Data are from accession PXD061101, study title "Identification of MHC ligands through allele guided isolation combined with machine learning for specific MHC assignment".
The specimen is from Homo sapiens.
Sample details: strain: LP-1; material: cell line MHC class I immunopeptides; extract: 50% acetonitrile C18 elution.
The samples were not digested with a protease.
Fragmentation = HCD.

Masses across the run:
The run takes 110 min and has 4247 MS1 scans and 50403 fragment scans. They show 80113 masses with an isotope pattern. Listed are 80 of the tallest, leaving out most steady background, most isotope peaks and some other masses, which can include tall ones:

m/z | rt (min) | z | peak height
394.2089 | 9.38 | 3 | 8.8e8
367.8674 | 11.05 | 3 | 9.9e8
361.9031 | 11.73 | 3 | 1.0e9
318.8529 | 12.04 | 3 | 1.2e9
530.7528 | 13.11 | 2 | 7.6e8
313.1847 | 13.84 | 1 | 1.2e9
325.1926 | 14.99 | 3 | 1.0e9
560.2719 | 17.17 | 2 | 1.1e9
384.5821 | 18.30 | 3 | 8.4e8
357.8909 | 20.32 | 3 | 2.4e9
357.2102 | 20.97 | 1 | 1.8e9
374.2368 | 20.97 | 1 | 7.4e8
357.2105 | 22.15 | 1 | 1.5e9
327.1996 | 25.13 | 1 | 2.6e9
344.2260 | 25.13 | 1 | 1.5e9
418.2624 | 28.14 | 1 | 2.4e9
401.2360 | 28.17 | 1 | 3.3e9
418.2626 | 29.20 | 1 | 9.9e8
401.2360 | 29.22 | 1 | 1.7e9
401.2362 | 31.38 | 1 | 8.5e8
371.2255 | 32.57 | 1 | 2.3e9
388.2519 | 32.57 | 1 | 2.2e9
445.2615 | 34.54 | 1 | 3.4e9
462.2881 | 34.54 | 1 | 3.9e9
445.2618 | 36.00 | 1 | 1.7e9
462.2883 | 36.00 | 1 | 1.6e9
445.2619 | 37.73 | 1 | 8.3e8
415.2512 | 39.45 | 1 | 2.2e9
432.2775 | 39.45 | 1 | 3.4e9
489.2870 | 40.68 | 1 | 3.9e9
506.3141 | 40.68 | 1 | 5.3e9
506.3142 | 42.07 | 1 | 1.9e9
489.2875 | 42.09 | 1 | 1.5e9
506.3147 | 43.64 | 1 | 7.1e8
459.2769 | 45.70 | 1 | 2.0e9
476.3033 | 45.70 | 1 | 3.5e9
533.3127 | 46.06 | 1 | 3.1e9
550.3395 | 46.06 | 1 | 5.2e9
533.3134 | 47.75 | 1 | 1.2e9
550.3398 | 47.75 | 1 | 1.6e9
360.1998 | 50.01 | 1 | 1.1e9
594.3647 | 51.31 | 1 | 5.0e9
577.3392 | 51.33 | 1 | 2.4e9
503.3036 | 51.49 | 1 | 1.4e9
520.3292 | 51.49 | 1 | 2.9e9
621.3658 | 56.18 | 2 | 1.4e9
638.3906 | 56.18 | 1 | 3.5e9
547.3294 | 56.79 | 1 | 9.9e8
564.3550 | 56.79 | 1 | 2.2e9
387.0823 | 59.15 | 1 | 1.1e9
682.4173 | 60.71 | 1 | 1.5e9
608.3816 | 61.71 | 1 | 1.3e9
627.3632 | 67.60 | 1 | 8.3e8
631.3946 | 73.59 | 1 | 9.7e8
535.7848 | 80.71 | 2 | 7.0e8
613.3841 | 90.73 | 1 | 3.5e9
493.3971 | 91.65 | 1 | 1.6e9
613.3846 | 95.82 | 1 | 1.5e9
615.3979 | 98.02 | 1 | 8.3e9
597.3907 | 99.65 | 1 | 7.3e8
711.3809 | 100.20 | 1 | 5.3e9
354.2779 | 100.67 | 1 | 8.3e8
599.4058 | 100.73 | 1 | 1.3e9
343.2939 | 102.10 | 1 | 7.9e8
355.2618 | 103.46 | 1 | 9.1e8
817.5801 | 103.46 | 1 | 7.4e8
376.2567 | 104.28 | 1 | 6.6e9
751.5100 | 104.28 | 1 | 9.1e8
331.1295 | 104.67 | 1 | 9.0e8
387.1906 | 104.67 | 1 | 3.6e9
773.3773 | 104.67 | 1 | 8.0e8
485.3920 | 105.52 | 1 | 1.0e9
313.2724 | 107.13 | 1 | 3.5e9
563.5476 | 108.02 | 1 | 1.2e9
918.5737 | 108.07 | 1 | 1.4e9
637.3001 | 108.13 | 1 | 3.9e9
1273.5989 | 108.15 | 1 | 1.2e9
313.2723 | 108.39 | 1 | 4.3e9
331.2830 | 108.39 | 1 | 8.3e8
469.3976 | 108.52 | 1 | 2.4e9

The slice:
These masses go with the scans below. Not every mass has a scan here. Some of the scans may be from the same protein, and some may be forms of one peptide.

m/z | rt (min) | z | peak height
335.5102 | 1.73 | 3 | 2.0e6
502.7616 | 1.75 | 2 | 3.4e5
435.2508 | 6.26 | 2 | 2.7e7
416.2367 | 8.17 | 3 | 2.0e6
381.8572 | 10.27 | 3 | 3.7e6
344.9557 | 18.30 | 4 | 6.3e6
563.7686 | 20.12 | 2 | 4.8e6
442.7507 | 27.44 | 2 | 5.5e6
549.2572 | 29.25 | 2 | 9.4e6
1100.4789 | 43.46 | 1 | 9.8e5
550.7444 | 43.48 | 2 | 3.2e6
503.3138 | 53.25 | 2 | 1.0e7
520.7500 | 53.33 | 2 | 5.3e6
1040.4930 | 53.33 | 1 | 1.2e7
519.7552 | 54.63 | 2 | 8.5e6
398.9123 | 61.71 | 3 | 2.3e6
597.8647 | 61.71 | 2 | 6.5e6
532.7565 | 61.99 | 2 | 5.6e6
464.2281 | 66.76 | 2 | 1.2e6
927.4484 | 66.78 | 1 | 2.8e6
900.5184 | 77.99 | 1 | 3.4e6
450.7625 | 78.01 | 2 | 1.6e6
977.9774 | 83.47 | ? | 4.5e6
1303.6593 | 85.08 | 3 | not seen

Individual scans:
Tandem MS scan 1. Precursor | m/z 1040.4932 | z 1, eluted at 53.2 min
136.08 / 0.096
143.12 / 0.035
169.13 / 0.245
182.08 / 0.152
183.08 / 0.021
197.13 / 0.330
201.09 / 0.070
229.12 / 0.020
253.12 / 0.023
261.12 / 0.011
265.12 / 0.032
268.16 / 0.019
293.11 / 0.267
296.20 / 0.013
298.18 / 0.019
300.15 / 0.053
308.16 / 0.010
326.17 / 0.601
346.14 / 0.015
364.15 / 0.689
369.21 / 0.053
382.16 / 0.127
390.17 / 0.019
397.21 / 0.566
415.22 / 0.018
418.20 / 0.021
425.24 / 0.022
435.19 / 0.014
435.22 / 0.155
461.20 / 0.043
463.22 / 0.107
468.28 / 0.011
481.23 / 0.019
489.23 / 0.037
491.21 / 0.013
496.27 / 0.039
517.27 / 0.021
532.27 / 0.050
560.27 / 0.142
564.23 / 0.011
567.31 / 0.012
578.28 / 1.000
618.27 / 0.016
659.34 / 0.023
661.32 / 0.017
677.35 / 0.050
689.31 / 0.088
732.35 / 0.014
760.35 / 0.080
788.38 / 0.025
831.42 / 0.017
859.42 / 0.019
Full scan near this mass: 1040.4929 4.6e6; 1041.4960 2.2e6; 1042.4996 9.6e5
Fragment ions: y1 +Y = 182.08 | y2 +A = 253.12 | y3 +E = 382.16 | y4 +V = 481.23 | y5 +P = 578.28 | y6 +V = 677.35 | b2 +YE = 293.11 | b3 +A = 364.15 | b4 +V = 463.22 | b5 +P = 560.27 | b6 +V = 659.34 | b7 +E = 788.38 | b8 +A = 859.42 | a2 = 265.12 | a4 = 435.22 | a5 = 532.27 | a8 = 831.42 | internal VP-CO = 169.13 | internal EA-H2O = 183.08 | internal VP = 197.13 | internal EA = 201.09 | internal VE = 229.12 | internal AVP = 268.16 | internal VPV = 296.20 | internal EAV = 300.15 | internal PVE-H2O = 308.16 | internal PVE = 326.17 | internal EAVP = 397.21 | internal VPVE = 425.24 | Imm-Y = 136.08
Likeliest peptide: YEAVPVEAY, probability 99%
From: G-patch domain and KOW motifs-containing protein (GPKOW, Q92917)

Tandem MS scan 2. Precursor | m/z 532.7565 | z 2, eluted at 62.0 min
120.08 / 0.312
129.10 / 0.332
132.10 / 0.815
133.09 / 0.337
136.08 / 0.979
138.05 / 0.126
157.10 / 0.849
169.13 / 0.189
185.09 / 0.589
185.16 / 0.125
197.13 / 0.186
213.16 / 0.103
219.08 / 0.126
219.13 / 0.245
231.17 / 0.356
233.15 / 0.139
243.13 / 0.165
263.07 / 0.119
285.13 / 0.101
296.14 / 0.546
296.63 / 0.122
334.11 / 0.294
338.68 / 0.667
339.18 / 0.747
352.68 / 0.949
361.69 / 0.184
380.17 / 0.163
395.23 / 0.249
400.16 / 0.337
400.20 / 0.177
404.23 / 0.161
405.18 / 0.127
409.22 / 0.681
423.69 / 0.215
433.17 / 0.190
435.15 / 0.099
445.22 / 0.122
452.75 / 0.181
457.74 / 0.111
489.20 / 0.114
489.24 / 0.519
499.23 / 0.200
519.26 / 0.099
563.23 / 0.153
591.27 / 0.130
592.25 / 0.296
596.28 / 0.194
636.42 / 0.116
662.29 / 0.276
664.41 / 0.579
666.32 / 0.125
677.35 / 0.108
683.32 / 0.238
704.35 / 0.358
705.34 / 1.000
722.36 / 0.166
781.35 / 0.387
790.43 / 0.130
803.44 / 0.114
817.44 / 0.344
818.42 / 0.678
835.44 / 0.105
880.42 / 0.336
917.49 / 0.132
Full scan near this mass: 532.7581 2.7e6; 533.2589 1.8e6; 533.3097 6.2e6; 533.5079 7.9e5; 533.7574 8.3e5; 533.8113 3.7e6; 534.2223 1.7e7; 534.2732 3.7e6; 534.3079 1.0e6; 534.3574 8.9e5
Fragment ions: y1 +L = 132.10 | y2 +S = 219.13 | y4 +HY = 519.26 | y5 +F = 666.32 | y6 +D = 781.35 | y7 +V = 880.42 | y8^2 +P = 489.24 | b2 +SP = 185.09 | b6 = 683.32 | b7^2 +Y = 423.69 | a2 = 157.10 | internal DFH = 400.16 | internal VDFH = 499.23 | internal DFHY = 563.23 | internal PVDFH = 596.28 | Imm-F = 120.08 | Imm-Y = 136.08
Likeliest peptide: SPVDFHYSL, probability 99%
From: Pro-neuregulin-2, membrane-bound isoform (NRG2, O14511)

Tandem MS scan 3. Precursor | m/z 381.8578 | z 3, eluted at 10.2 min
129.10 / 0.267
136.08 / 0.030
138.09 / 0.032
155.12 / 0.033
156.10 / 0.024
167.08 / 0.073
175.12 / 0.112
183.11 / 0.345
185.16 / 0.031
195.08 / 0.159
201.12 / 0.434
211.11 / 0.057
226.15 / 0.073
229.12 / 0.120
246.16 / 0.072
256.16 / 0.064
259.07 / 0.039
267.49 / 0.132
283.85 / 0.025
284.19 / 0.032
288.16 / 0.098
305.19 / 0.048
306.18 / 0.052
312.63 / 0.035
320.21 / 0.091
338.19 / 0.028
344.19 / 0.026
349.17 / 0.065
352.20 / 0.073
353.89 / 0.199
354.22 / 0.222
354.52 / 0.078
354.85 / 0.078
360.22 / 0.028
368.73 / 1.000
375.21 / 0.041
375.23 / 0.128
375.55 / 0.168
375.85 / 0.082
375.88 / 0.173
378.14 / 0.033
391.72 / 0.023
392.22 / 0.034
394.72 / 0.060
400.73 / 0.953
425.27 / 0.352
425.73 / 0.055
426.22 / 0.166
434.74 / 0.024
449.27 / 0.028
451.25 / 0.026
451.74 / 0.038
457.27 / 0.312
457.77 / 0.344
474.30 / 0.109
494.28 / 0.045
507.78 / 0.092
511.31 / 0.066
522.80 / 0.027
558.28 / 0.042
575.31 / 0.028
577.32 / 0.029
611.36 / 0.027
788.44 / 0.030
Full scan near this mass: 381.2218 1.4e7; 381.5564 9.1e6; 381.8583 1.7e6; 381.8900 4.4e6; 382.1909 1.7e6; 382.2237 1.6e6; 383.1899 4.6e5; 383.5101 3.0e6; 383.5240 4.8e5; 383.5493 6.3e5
Fragment ions: y1 +R = 175.12 | y3 +SL = 375.23 | y4 +V = 474.30 | y5 +H = 611.36 | y5^2 = 306.18 | y7^2 +QE = 434.74 | y4-NH3 = 457.27 | y7-H2O^2 = 425.73 | y7-NH3^2 = 426.22 | b2-NH3 = 259.07 | precursor-H2O^3 = 375.85
Likeliest peptide: QM[Oxidation]QEHVSLR, probability 90%
From: Collagen alpha-1(VI) chain (COL6A1, P12109)

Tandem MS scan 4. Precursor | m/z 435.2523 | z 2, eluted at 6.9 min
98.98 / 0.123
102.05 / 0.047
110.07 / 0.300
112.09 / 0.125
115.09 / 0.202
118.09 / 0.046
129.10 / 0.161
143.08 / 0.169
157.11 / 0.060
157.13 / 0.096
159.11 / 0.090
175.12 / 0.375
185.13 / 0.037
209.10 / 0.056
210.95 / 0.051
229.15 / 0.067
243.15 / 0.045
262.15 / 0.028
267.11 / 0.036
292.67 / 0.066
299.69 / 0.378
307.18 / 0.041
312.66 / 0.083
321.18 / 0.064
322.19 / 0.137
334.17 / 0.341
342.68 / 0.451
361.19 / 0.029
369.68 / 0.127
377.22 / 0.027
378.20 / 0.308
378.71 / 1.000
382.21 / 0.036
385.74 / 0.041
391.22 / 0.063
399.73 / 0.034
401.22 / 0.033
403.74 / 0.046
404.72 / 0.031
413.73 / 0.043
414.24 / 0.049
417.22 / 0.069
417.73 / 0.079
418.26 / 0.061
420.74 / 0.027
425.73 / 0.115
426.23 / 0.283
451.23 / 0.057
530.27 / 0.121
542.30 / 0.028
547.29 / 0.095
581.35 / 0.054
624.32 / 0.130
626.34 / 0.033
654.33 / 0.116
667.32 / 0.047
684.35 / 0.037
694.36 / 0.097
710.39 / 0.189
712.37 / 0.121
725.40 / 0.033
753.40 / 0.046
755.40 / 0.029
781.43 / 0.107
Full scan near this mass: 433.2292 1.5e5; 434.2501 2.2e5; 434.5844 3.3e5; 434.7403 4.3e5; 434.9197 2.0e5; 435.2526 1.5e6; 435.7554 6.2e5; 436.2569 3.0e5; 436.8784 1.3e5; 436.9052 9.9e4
Fragment ions: no assignments
Likeliest peptide: no peptide assigned

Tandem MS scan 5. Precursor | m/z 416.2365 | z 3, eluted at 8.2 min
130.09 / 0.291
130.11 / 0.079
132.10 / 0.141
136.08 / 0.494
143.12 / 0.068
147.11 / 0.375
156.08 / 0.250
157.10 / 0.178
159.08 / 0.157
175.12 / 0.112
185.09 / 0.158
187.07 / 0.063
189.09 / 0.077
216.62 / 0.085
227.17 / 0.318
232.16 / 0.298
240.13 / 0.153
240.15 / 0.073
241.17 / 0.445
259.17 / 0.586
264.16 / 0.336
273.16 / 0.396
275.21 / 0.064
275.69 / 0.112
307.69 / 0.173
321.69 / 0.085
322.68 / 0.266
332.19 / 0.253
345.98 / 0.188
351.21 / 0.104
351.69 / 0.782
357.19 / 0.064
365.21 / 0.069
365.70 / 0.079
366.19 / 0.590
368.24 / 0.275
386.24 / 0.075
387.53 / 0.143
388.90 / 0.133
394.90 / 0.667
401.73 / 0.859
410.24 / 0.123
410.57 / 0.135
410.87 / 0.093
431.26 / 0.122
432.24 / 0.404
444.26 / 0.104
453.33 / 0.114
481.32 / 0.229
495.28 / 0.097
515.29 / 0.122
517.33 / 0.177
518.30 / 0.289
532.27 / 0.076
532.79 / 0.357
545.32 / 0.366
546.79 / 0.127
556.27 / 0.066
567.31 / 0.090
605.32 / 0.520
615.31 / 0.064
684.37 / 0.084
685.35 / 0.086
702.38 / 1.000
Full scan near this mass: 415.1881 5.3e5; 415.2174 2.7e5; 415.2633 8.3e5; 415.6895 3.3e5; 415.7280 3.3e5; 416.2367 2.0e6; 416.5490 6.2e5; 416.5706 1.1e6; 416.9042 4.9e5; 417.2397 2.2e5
Fragment ions: y1 +K = 147.11 | y3 +GQ = 332.19 | y4 +V = 431.26 | y5 +S = 518.30 | y6 +S = 605.32 | y7 +P = 702.38 | y7^2 = 351.69 | b3 +RM[Oxidation]K = 432.24 | b3^2 = 216.62 | b4 +L = 545.32 | b4^2 = 273.16 | b5^2 +P = 321.69 | b6^2 +S = 365.21 | y1-NH3 = 130.09 | y7-H2O = 684.37 | y7-NH3 = 685.35 | b3-CH4SO = 368.24 | b4-CH4SO = 481.32 | b4-H2O^2 = 264.16 | a4 = 517.33 | precursor-CH4SO^3 = 394.90 | precursor-H2O^3 = 410.24 | internal PSSVGQ = 556.27 | precursor-H2O^3 13C = 410.57
Likeliest peptide: RM[Oxidation]KLPSSVGQK, probability 99%
From: DNA methyltransferase 1-associated protein 1 (DMAP1, Q9NPF5)

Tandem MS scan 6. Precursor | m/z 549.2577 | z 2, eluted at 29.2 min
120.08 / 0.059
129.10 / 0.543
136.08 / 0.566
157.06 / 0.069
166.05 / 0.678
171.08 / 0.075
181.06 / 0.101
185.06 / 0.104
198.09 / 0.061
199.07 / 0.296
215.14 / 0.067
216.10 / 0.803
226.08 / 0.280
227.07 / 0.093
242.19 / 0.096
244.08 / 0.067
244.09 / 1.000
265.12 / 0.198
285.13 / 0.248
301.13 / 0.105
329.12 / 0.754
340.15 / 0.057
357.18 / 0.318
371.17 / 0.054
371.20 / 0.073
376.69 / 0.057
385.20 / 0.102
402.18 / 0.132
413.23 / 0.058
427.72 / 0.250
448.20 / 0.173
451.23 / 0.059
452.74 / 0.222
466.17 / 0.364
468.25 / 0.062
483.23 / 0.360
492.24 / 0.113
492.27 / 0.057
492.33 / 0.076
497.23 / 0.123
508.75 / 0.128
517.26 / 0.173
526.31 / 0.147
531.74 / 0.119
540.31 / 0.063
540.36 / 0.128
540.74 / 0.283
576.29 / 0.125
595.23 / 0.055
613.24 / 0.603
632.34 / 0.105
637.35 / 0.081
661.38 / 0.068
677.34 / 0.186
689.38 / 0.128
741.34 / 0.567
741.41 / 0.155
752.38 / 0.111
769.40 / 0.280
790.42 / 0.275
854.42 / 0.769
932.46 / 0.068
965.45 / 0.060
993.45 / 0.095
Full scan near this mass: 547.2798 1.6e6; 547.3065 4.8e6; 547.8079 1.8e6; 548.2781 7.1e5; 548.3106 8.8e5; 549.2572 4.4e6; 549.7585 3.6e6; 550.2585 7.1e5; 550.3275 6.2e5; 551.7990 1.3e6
Fragment ions: y1 +M[Oxidation] = 166.05 | y2 +Y = 329.12 | y3 +H = 466.17 | y4 +F = 613.24 | y5 +K = 741.34 | y5^2 = 371.17 | y6 +L = 854.42 | y6^2 = 427.72 | y7^2 +E = 492.24 | b2 +NE = 244.09 | b3 +L = 357.18 | b5 +KF = 632.34 | b6 +H = 769.40 | b6^2 = 385.20 | b7 +Y = 932.46 | y2-CH4SO = 265.12 | y3-CH4SO = 402.18 | y4-H2O = 595.23 | y5-CH4SO = 677.34 | y6-CH4SO = 790.42 | y7-H2O = 965.45 | y7-H2O^2 = 483.23 | b2-H2O = 226.08 | b2-NH3 = 227.07 | b3-NH3 = 340.15 | b4-NH3 = 468.25 | b6-NH3 = 752.38 | b6-NH3^2 = 376.69 | a2 = 216.10 | a6 = 741.41 | precursor-CH4SO^2 = 517.26 | precursor-NH3^2 = 540.74 | internal LK = 242.19 | internal FH = 285.13 | internal HY = 301.13 | internal KFH = 413.23 | internal FHY = 448.20 | internal LKFH = 526.31 | internal KFHY = 576.29 | Imm-F = 120.08 | Imm-Y = 136.08
Likeliest peptide: NELKFHYM[Oxidation], probability 99%
From: Trafficking protein particle complex subunit 2-like protein (TRAPPC2L, Q9UL33)

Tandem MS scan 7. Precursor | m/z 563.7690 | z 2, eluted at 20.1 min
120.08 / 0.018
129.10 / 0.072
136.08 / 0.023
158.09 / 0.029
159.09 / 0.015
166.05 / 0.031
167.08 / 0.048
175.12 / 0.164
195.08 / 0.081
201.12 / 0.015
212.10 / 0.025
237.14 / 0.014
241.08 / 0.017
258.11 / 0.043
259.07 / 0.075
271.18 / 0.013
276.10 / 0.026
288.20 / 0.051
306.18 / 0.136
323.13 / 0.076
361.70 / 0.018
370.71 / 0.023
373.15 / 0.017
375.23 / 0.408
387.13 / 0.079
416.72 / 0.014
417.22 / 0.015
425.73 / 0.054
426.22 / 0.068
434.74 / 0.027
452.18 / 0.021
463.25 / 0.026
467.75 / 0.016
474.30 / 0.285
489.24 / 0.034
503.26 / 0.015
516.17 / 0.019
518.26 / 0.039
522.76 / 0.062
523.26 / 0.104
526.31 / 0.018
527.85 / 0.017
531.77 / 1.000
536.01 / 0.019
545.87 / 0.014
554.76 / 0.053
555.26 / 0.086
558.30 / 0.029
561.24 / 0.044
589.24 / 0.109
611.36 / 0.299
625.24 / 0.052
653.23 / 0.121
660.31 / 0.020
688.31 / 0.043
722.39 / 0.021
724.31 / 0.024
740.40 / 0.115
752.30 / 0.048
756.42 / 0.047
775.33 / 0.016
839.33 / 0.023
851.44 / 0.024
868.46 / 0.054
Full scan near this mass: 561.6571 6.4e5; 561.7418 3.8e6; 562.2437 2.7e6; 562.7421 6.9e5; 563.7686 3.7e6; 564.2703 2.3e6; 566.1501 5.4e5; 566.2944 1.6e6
Relative to scan 3, this peptide measures about 17.03 Da lighter. The peaks in common include scan 3's y1, y3, y4, y5, y5^2 and y7^2.
Fragment ions: y1 +R = 175.12 | y2 +L = 288.20 | y3 +S = 375.23 | y4 +V = 474.30 | y5 +H = 611.36 | y5^2 = 306.18 | y6 +E = 740.40 | y6^2 = 370.71 | y7 +Q = 868.46 | y7^2 = 434.74 | b2 +[Gln->pyro-Glu]-QM[Oxidation] = 259.07 | b3 +Q = 387.13 | b4 +E = 516.17 | b5 +H = 653.23 | b6 +V = 752.30 | b7 +S = 839.33 | y1-NH3 = 158.09 | y2-NH3 = 271.18 | y6-H2O = 722.39 | y6-H2O^2 = 361.70 | y7-NH3 = 851.44 | y7-H2O^2 = 425.73 | y7-NH3^2 = 426.22 | b2-CH4SO = 195.08 | b3-CH4SO = 323.13 | b4-CH4SO = 452.18 | b5-CH4SO = 589.24 | b6-CH4SO = 688.31 | b7-CH4SO = 775.33 | a5 = 625.24 | a6 = 724.31 | precursor-CH4SO^2 = 531.77 | precursor-H2O^2 = 554.76 | precursor-NH3^2 = 555.26 | internal SL = 201.12 | internal HV = 237.14 | internal QE = 258.11 | internal M[Oxidation]Q = 276.10
Likeliest peptide: [Gln->pyro-Glu]-QM[Oxidation]QEHVSLR, probability 99%
From: Collagen alpha-1(VI) chain (COL6A1, P12109)

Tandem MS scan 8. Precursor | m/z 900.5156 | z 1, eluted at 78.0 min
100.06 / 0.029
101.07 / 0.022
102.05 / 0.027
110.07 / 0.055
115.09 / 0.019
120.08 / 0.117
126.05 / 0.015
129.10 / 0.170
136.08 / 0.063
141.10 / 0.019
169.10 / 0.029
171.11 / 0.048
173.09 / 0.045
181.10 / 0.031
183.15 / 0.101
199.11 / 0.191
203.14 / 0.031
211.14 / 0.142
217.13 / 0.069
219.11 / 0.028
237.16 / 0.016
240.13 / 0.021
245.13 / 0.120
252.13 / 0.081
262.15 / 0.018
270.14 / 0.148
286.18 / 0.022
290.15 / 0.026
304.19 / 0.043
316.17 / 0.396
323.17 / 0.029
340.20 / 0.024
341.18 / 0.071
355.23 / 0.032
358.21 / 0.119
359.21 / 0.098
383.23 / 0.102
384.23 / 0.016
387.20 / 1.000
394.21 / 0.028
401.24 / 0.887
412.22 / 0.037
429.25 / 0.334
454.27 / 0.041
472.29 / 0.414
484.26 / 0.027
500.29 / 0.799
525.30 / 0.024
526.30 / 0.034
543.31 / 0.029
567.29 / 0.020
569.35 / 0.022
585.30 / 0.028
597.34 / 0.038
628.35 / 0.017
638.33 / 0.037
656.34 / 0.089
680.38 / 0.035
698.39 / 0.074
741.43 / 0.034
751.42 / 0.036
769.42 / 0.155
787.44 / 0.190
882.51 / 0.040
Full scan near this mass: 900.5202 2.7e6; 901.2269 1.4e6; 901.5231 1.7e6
Fragment ions: y2 +AL = 203.14 | y3 +T = 304.19 | y4 +P = 401.24 | y6 +AA = 543.31 | y8 +PF = 787.44 | b2 +IP = 211.14 | b3 +F = 358.21 | b4 +A = 429.25 | b5 +A = 500.29 | b6 +P = 597.34 | b7 +T = 698.39 | b8 +A = 769.42 | y3-H2O = 286.18 | y4-H2O = 383.23 | y5-H2O = 454.27 | y6-H2O = 525.30 | b7-H2O = 680.38 | b8-H2O = 751.42 | a2 = 183.15 | a5 = 472.29 | a6 = 569.35 | a8 = 741.43 | precursor-H2O = 882.51 | internal AP-CO = 141.10 | internal AP = 169.10 | internal PT-CO = 171.11 | internal TA = 173.09 | internal PT-H2O = 181.10 | internal PT = 199.11 | internal PF-CO = 217.13 | internal FA = 219.11 | internal AAP = 240.13 | internal PF = 245.13 | internal APT-H2O = 252.13 | internal APT = 270.14 | internal FAA = 290.15 | internal PFA = 316.17 | internal AAPT = 341.18 | internal PFAA = 387.20 | internal PFAAP = 484.26 | internal PFAAPT = 585.30 | Imm-F = 120.08
Likeliest peptide: IPFAAPTAL, probability 99%
From: Ubiquitin-associated protein 2 (UBAP2, Q5T6F2)

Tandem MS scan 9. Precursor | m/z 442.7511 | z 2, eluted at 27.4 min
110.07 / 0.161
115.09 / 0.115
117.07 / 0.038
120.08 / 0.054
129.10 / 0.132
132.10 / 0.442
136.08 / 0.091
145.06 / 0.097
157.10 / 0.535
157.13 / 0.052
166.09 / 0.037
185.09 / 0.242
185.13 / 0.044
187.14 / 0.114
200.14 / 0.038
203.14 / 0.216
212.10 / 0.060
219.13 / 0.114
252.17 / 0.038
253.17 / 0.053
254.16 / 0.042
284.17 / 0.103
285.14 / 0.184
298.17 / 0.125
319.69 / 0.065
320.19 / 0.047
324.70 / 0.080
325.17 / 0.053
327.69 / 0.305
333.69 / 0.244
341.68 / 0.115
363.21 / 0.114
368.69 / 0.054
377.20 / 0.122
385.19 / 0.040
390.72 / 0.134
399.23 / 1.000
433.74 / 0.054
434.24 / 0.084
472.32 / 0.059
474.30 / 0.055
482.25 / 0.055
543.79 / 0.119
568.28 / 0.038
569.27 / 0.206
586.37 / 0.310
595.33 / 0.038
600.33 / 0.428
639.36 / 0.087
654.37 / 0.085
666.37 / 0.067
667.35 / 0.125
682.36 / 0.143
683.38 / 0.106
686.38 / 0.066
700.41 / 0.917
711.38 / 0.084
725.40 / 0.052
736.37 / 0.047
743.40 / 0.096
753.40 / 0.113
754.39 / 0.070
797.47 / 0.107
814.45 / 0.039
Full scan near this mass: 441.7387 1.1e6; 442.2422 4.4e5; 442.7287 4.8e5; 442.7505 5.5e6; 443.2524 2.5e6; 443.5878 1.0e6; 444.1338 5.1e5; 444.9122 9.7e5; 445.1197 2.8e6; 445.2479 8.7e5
Fragment ions: y1 +L = 132.10 | y2 +A = 203.14 | y4 +RI = 472.32 | y5 +N = 586.37 | y6 +N = 700.41 | y7 +P = 797.47 | y7^2 = 399.23 | b2 +SP = 185.09 | b5 +NNR = 569.27 | b5^2 = 285.14 | b6 +I = 682.36 | b6^2 = 341.68 | b7 +A = 753.40 | b7^2 = 377.20 | y2-H2O = 185.13 | y6-NH3 = 683.38 | y7-NH3^2 = 390.72 | b7-NH3 = 736.37 | b7-NH3^2 = 368.69 | a2 = 157.10 | a6 = 654.37 | a7 = 725.40 | precursor-H2O^2 = 433.74 | precursor-NH3^2 = 434.24 | internal PN = 212.10 | internal NNR = 385.19 | internal PNNR = 482.25 | internal PNNRI = 595.33 | internal PNNRIA = 666.37
Likeliest peptide: SPNNRIAL, probability 99%
From: Collagen alpha-1(VI) chain (COL6A1, P12109)

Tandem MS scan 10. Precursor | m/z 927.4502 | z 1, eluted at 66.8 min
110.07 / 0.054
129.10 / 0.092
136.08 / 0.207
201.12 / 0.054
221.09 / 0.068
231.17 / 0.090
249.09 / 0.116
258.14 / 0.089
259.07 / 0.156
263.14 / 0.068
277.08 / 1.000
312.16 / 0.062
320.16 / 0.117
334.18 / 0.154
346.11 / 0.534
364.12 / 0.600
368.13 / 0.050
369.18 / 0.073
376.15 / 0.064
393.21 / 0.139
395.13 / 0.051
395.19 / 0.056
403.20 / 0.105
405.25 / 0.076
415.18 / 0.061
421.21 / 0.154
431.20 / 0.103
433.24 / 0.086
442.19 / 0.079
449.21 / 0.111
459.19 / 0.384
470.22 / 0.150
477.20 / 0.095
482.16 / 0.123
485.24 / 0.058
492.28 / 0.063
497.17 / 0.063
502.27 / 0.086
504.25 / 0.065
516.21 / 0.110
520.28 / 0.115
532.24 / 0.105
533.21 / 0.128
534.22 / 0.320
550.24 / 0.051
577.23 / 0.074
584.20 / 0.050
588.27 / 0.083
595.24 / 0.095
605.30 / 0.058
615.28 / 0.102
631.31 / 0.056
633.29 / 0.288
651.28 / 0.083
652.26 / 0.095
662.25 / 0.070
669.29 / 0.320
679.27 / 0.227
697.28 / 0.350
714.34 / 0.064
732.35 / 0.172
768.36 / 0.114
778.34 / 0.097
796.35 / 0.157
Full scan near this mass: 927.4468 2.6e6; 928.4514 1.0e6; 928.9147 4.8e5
Fragment ions: y2 +VL = 231.17 | b2 +M[Oxidation]E = 277.08 | b3 +S = 364.12 | b4 +L = 477.20 | b5 +G = 534.22 | b6 +Y = 697.28 | b7 +V = 796.35 | y4-H2O = 433.24 | b4-H2O = 459.19 | b5-CH4SO = 470.22 | b5-H2O = 516.21 | b6-CH4SO = 633.29 | b6-H2O = 679.27 | b7-CH4SO = 732.35 | b7-H2O = 778.34 | a2 = 249.09 | a4 = 449.21 | a6 = 669.29 | a7 = 768.36 | internal SL = 201.12 | internal GY = 221.09 | internal SLG = 258.14 | internal YV = 263.14 | internal GYV = 320.16 | internal LGY = 334.18 | internal SLGY = 421.21 | Imm-Y = 136.08
Likeliest peptide: M[Oxidation]ESLGYVL, probability 99%
From: Casein kinase I isoform alpha (CSNK1A1, P48729)

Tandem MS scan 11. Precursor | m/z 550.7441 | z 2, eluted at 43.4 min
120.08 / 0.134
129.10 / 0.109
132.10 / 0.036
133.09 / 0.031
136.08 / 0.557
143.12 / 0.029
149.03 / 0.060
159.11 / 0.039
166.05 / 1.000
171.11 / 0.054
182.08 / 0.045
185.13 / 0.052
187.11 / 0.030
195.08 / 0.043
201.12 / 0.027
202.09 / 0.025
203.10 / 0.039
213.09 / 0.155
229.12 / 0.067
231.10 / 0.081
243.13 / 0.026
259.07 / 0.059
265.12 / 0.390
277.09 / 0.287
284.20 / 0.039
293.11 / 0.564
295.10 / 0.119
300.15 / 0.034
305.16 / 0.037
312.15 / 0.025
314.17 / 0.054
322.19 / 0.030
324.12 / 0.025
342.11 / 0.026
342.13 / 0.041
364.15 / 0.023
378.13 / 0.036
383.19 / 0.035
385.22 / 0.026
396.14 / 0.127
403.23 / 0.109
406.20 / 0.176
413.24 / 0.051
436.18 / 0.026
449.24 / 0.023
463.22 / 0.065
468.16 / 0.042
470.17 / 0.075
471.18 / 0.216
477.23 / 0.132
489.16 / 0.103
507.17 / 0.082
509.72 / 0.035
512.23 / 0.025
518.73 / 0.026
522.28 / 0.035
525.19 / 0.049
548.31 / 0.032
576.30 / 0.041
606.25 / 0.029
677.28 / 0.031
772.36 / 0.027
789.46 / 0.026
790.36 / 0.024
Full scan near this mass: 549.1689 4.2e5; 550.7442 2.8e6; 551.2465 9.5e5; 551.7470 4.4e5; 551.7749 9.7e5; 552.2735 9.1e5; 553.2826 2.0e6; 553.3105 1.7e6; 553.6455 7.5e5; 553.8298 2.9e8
Fragment ions: y1 +M[Oxidation] = 166.05 | y2 +E = 295.10 | y3 +T = 396.14 | y4 +E = 525.19 | b2 +YE = 293.11 | b3 +I = 406.20 | b4 +A = 477.23 | b5 +V = 576.30 | y2-CH4SO = 231.10 | y2-H2O = 277.09 | y3-H2O = 378.13 | y4-H2O = 507.17 | y5-H2O = 606.25 | y6-H2O = 677.28 | y7-H2O = 790.36 | a2 = 265.12 | a4 = 449.24 | a5 = 548.31 | internal AV-CO = 143.12 | internal AV = 171.11 | internal IA = 185.13 | internal VE-CO = 201.12 | internal VE = 229.12 | internal EI = 243.13 | internal IAV = 284.20 | internal AVE = 300.15 | internal EIA = 314.17 | internal EIAV = 413.24 | Imm-Y = 136.08
Likeliest peptide: YEIAVETEM[Oxidation], probability 99%
From: Replication factor C subunit 1 (RFC1, P35251)

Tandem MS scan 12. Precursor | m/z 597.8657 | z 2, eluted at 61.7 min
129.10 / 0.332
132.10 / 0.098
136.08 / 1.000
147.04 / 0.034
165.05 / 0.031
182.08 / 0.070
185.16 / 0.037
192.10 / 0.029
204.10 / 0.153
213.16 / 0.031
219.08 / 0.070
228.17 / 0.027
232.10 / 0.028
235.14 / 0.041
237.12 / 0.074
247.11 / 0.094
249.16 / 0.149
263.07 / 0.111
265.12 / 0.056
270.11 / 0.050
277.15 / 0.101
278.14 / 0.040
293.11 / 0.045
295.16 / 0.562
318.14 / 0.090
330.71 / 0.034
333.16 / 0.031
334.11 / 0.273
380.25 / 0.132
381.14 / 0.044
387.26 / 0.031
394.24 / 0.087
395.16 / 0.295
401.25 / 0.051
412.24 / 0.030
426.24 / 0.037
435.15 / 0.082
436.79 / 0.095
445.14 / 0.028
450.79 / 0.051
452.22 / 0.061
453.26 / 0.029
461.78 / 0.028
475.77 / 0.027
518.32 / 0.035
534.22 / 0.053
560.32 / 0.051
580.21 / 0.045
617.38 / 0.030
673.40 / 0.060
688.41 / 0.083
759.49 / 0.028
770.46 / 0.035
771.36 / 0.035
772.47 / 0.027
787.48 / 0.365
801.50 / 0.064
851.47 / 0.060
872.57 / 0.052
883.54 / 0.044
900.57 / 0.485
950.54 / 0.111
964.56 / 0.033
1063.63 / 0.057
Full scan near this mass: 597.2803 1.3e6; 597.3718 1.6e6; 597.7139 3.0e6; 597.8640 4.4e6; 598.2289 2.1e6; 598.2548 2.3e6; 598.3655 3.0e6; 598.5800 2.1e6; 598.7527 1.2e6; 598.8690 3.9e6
Fragment ions: y1 +L = 132.10 | y2 +Y = 295.16 | b2 +KV = 228.17 | b5 +KNF = 617.38 | b6 +A = 688.41 | b7 +V = 787.48 | b7^2 = 394.24 | b8 +I = 900.57 | b8^2 = 450.79 | b9 +Y = 1063.63 | y2-H2O = 277.15 | y8-NH3^2 = 475.77 | b7-NH3 = 770.46 | b8-NH3 = 883.54 | a7 = 759.49 | a8 = 872.57 | internal VI-CO = 185.16 | internal VI = 213.16 | internal NFA = 333.16 | Imm-Y = 136.08
Likeliest peptide: KVKNFAVIYL, probability 99%
From: Thioredoxin-like protein 4A (TXNL4A, P83876)

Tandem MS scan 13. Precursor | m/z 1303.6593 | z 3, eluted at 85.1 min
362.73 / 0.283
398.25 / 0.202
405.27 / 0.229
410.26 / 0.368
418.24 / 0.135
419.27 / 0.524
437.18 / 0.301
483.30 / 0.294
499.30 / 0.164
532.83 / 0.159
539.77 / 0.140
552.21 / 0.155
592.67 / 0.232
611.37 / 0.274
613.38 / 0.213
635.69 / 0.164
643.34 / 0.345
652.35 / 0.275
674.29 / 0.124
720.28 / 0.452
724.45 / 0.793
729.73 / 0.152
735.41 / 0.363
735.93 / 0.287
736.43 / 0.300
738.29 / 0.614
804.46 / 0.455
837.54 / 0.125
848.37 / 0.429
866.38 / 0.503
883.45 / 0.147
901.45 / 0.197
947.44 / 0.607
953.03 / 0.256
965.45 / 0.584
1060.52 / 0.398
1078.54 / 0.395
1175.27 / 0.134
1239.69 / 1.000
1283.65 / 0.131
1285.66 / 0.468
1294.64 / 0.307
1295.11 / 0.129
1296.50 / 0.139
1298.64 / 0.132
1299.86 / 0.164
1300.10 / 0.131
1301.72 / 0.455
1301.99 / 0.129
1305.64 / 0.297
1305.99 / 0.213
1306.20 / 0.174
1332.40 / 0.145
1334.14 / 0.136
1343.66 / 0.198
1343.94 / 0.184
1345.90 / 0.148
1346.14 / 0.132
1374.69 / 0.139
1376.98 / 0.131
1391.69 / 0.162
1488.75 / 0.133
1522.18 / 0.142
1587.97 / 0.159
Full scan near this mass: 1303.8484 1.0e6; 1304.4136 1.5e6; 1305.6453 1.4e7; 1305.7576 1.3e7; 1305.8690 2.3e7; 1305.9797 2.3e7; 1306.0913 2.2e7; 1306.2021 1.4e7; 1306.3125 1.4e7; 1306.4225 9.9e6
Fragment ions: no assignments
Likeliest peptide: unassigned

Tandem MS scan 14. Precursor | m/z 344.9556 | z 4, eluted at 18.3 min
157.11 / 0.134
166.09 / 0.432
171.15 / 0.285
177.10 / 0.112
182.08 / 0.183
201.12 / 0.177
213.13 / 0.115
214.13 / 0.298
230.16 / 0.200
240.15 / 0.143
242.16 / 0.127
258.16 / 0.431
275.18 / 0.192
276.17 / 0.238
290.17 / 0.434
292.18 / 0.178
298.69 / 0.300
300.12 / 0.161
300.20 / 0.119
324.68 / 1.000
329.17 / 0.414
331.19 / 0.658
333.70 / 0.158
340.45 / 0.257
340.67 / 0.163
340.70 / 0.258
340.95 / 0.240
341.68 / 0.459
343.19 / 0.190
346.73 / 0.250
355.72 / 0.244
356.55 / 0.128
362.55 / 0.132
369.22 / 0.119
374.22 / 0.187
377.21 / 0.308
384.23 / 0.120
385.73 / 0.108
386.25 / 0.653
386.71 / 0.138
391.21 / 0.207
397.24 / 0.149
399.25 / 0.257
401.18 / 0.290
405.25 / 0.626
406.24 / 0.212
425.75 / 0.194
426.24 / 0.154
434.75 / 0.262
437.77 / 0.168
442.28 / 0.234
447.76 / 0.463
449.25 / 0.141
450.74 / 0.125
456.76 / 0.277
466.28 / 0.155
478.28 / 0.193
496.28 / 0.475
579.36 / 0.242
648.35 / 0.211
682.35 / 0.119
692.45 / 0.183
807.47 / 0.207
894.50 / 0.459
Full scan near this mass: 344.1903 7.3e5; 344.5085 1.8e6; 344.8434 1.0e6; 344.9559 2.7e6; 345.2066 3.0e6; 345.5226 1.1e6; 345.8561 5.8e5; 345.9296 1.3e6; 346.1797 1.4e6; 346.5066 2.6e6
Fragment ions: y1 +Y = 182.08 | y3 +RK = 466.28 | y4 +I = 579.36 | y5 +I = 692.45 | y5^2 = 346.73 | y6 +D = 807.47 | y7 +S = 894.50 | y7^2 = 447.76 | y8^2 +P = 496.28 | y8^3 = 331.19 | b2 +RT = 258.16 | b3 +K = 386.25 | b4^2 +P = 242.16 | b6^2 +SD = 343.19 | b9^3 +IIR = 356.55 | b10^3 +K = 399.25 | y3-NH3 = 449.25 | b2-H2O = 240.15 | b3-NH3 = 369.22 | b7-NH3^2 = 391.21 | a2 = 230.16 | precursor-H2O^4 = 340.45 | precursor-NH3^4 = 340.70 | internal PSD = 300.12 | precursor-NH3^4 13C = 340.95
Likeliest peptide: RTKPSDIIRKY, probability 99%
From: DBF4-type zinc finger-containing protein 2 (ZDBF2, Q9HCK1)

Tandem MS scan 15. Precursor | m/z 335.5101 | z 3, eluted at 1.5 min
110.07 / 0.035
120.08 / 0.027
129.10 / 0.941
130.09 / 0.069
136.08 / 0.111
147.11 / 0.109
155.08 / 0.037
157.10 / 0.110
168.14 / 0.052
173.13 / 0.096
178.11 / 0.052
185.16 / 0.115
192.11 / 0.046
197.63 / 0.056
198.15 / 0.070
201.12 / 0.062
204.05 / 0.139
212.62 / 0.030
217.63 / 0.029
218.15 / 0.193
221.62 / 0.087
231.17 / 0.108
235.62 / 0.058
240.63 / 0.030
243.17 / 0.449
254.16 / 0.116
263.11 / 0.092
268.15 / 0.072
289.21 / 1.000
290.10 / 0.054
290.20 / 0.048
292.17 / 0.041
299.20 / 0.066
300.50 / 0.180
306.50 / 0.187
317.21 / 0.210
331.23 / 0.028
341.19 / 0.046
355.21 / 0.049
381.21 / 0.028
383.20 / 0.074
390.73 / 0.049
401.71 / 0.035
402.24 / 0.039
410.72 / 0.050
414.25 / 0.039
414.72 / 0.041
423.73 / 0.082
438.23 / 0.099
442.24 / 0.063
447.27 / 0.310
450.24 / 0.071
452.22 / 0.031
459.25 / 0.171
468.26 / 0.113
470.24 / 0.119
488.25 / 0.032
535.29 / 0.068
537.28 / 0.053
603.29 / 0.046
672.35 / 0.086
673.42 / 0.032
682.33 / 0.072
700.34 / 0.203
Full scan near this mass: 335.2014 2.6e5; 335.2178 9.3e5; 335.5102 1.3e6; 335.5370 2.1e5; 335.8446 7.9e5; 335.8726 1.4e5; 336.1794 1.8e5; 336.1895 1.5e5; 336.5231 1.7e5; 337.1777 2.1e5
Fragment ions: y2 +KA = 218.15 | y3 +Y = 381.21 | y4 +G = 438.23 | y5 +P = 535.29 | y5^2 = 268.15 | y7^2 +RE = 410.72 | y8^2 +P = 459.25 | y8^3 = 306.50 | b3 +SPR = 341.19 | b4 +E = 470.24 | b4^2 = 235.62 | y2-NH3 = 201.12 | y7-H2O^2 = 401.71 | y8-H2O^2 = 450.24 | b4-H2O = 452.22 | a2 = 157.10 | a4 = 442.24 | Imm-Y = 136.08
Likeliest peptide: SPREPGYKA, probability 99%
From: Thyroid hormone receptor-associated protein 3 (THRAP3, Q9Y2W1)

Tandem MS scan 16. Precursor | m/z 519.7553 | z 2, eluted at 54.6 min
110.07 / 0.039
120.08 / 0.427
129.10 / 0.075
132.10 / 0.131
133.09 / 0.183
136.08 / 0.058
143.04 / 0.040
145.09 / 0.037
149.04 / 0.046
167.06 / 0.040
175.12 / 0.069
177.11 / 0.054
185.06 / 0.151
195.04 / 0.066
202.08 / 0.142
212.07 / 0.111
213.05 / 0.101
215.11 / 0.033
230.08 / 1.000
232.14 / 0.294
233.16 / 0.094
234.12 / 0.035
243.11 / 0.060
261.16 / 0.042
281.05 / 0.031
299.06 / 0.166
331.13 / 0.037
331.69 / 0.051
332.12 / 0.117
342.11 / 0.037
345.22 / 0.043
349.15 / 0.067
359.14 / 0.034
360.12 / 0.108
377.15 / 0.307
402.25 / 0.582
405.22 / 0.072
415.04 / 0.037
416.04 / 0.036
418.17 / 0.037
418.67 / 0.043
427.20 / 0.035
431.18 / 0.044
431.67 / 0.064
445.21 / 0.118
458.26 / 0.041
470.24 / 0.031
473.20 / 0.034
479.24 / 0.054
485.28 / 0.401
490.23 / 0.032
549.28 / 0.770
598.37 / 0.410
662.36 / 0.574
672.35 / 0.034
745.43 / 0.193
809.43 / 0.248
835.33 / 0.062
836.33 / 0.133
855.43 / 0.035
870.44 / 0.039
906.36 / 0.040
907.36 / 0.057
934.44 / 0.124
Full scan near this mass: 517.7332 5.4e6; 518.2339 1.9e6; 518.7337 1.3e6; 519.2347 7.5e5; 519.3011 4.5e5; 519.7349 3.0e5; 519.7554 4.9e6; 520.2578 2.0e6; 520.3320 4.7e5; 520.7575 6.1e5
Fragment ions: y1 +R = 175.12 | y2 +G = 232.14 | y3 +I = 345.22 | y4 +G = 402.25 | y5 +M[Oxidation] = 549.28 | y6 +L = 662.36 | y6^2 = 331.69 | y7 +F = 809.43 | y7^2 = 405.22 | b2 +DN = 230.08 | b3 +F = 377.15 | b4 +L = 490.23 | y2-NH3 = 215.11 | y5-CH4SO = 485.28 | y6-CH4SO = 598.37 | y7-CH4SO = 745.43 | b2-H2O = 212.07 | b2-NH3 = 213.05 | b3-H2O = 359.14 | b3-NH3 = 360.12 | b4-NH3 = 473.20 | a2 = 202.08 | a3 = 349.15 | internal FL-CO = 233.16 | internal FL = 261.16 | Imm-F = 120.08
Likeliest peptide: DNFLM[Oxidation]GIGR, probability 99%
From: Casein kinase I isoform alpha (CSNK1A1, P48729)

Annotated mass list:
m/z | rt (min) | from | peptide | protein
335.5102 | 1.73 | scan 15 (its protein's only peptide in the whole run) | SPREPGYKA | THRAP3 (rests on one peptide)
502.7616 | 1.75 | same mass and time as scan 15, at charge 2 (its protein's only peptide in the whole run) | SPREPGYKA | THRAP3 (rests on one peptide)
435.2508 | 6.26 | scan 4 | unassigned | -
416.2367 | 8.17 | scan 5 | RM[Oxidation]KLPSSVGQK | DMAP1
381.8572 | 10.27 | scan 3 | QM[Oxidation]QEHVSLR | COL6A1
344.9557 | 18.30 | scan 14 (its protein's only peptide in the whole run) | RTKPSDIIRKY | ZDBF2 (rests on one peptide)
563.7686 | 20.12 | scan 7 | [Gln->pyro-Glu]-QM[Oxidation]QEHVSLR | COL6A1
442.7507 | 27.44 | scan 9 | SPNNRIAL | COL6A1
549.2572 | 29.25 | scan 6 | NELKFHYM[Oxidation] | TRAPPC2L
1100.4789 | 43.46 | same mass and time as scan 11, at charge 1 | YEIAVETEM[Oxidation] | RFC1
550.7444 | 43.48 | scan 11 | YEIAVETEM[Oxidation] | RFC1
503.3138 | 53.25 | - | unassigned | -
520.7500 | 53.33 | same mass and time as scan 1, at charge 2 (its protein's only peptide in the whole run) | YEAVPVEAY | GPKOW (rests on one peptide)
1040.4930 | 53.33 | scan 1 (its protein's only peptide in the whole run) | YEAVPVEAY | GPKOW (rests on one peptide)
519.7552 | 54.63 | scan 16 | DNFLM[Oxidation]GIGR | CSNK1A1
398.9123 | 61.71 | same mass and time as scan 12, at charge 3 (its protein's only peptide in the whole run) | KVKNFAVIYL | TXNL4A (rests on one peptide)
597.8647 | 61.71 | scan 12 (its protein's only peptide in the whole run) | KVKNFAVIYL | TXNL4A (rests on one peptide)
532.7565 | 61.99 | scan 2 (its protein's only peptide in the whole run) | SPVDFHYSL | NRG2 (rests on one peptide)
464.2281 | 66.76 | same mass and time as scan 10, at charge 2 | M[Oxidation]ESLGYVL | CSNK1A1
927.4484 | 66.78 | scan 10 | M[Oxidation]ESLGYVL | CSNK1A1
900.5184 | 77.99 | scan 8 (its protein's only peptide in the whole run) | IPFAAPTAL | UBAP2 (rests on one peptide)
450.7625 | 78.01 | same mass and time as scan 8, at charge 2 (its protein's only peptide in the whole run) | IPFAAPTAL | UBAP2 (rests on one peptide)
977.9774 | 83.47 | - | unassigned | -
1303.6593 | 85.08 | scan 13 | unassigned | -

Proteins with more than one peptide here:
- Scans 3, 7 and 9: 2 peptides of Collagen alpha-1(VI) chain (COL6A1, P12109). These scans cover residues 669-677 and 718-725 of its 1028 residues.
- Scans 10 and 16: 2 peptides of Casein kinase I isoform alpha (CSNK1A1, P48729). These scans cover residues 140-148 and 204-211 of its 337 residues.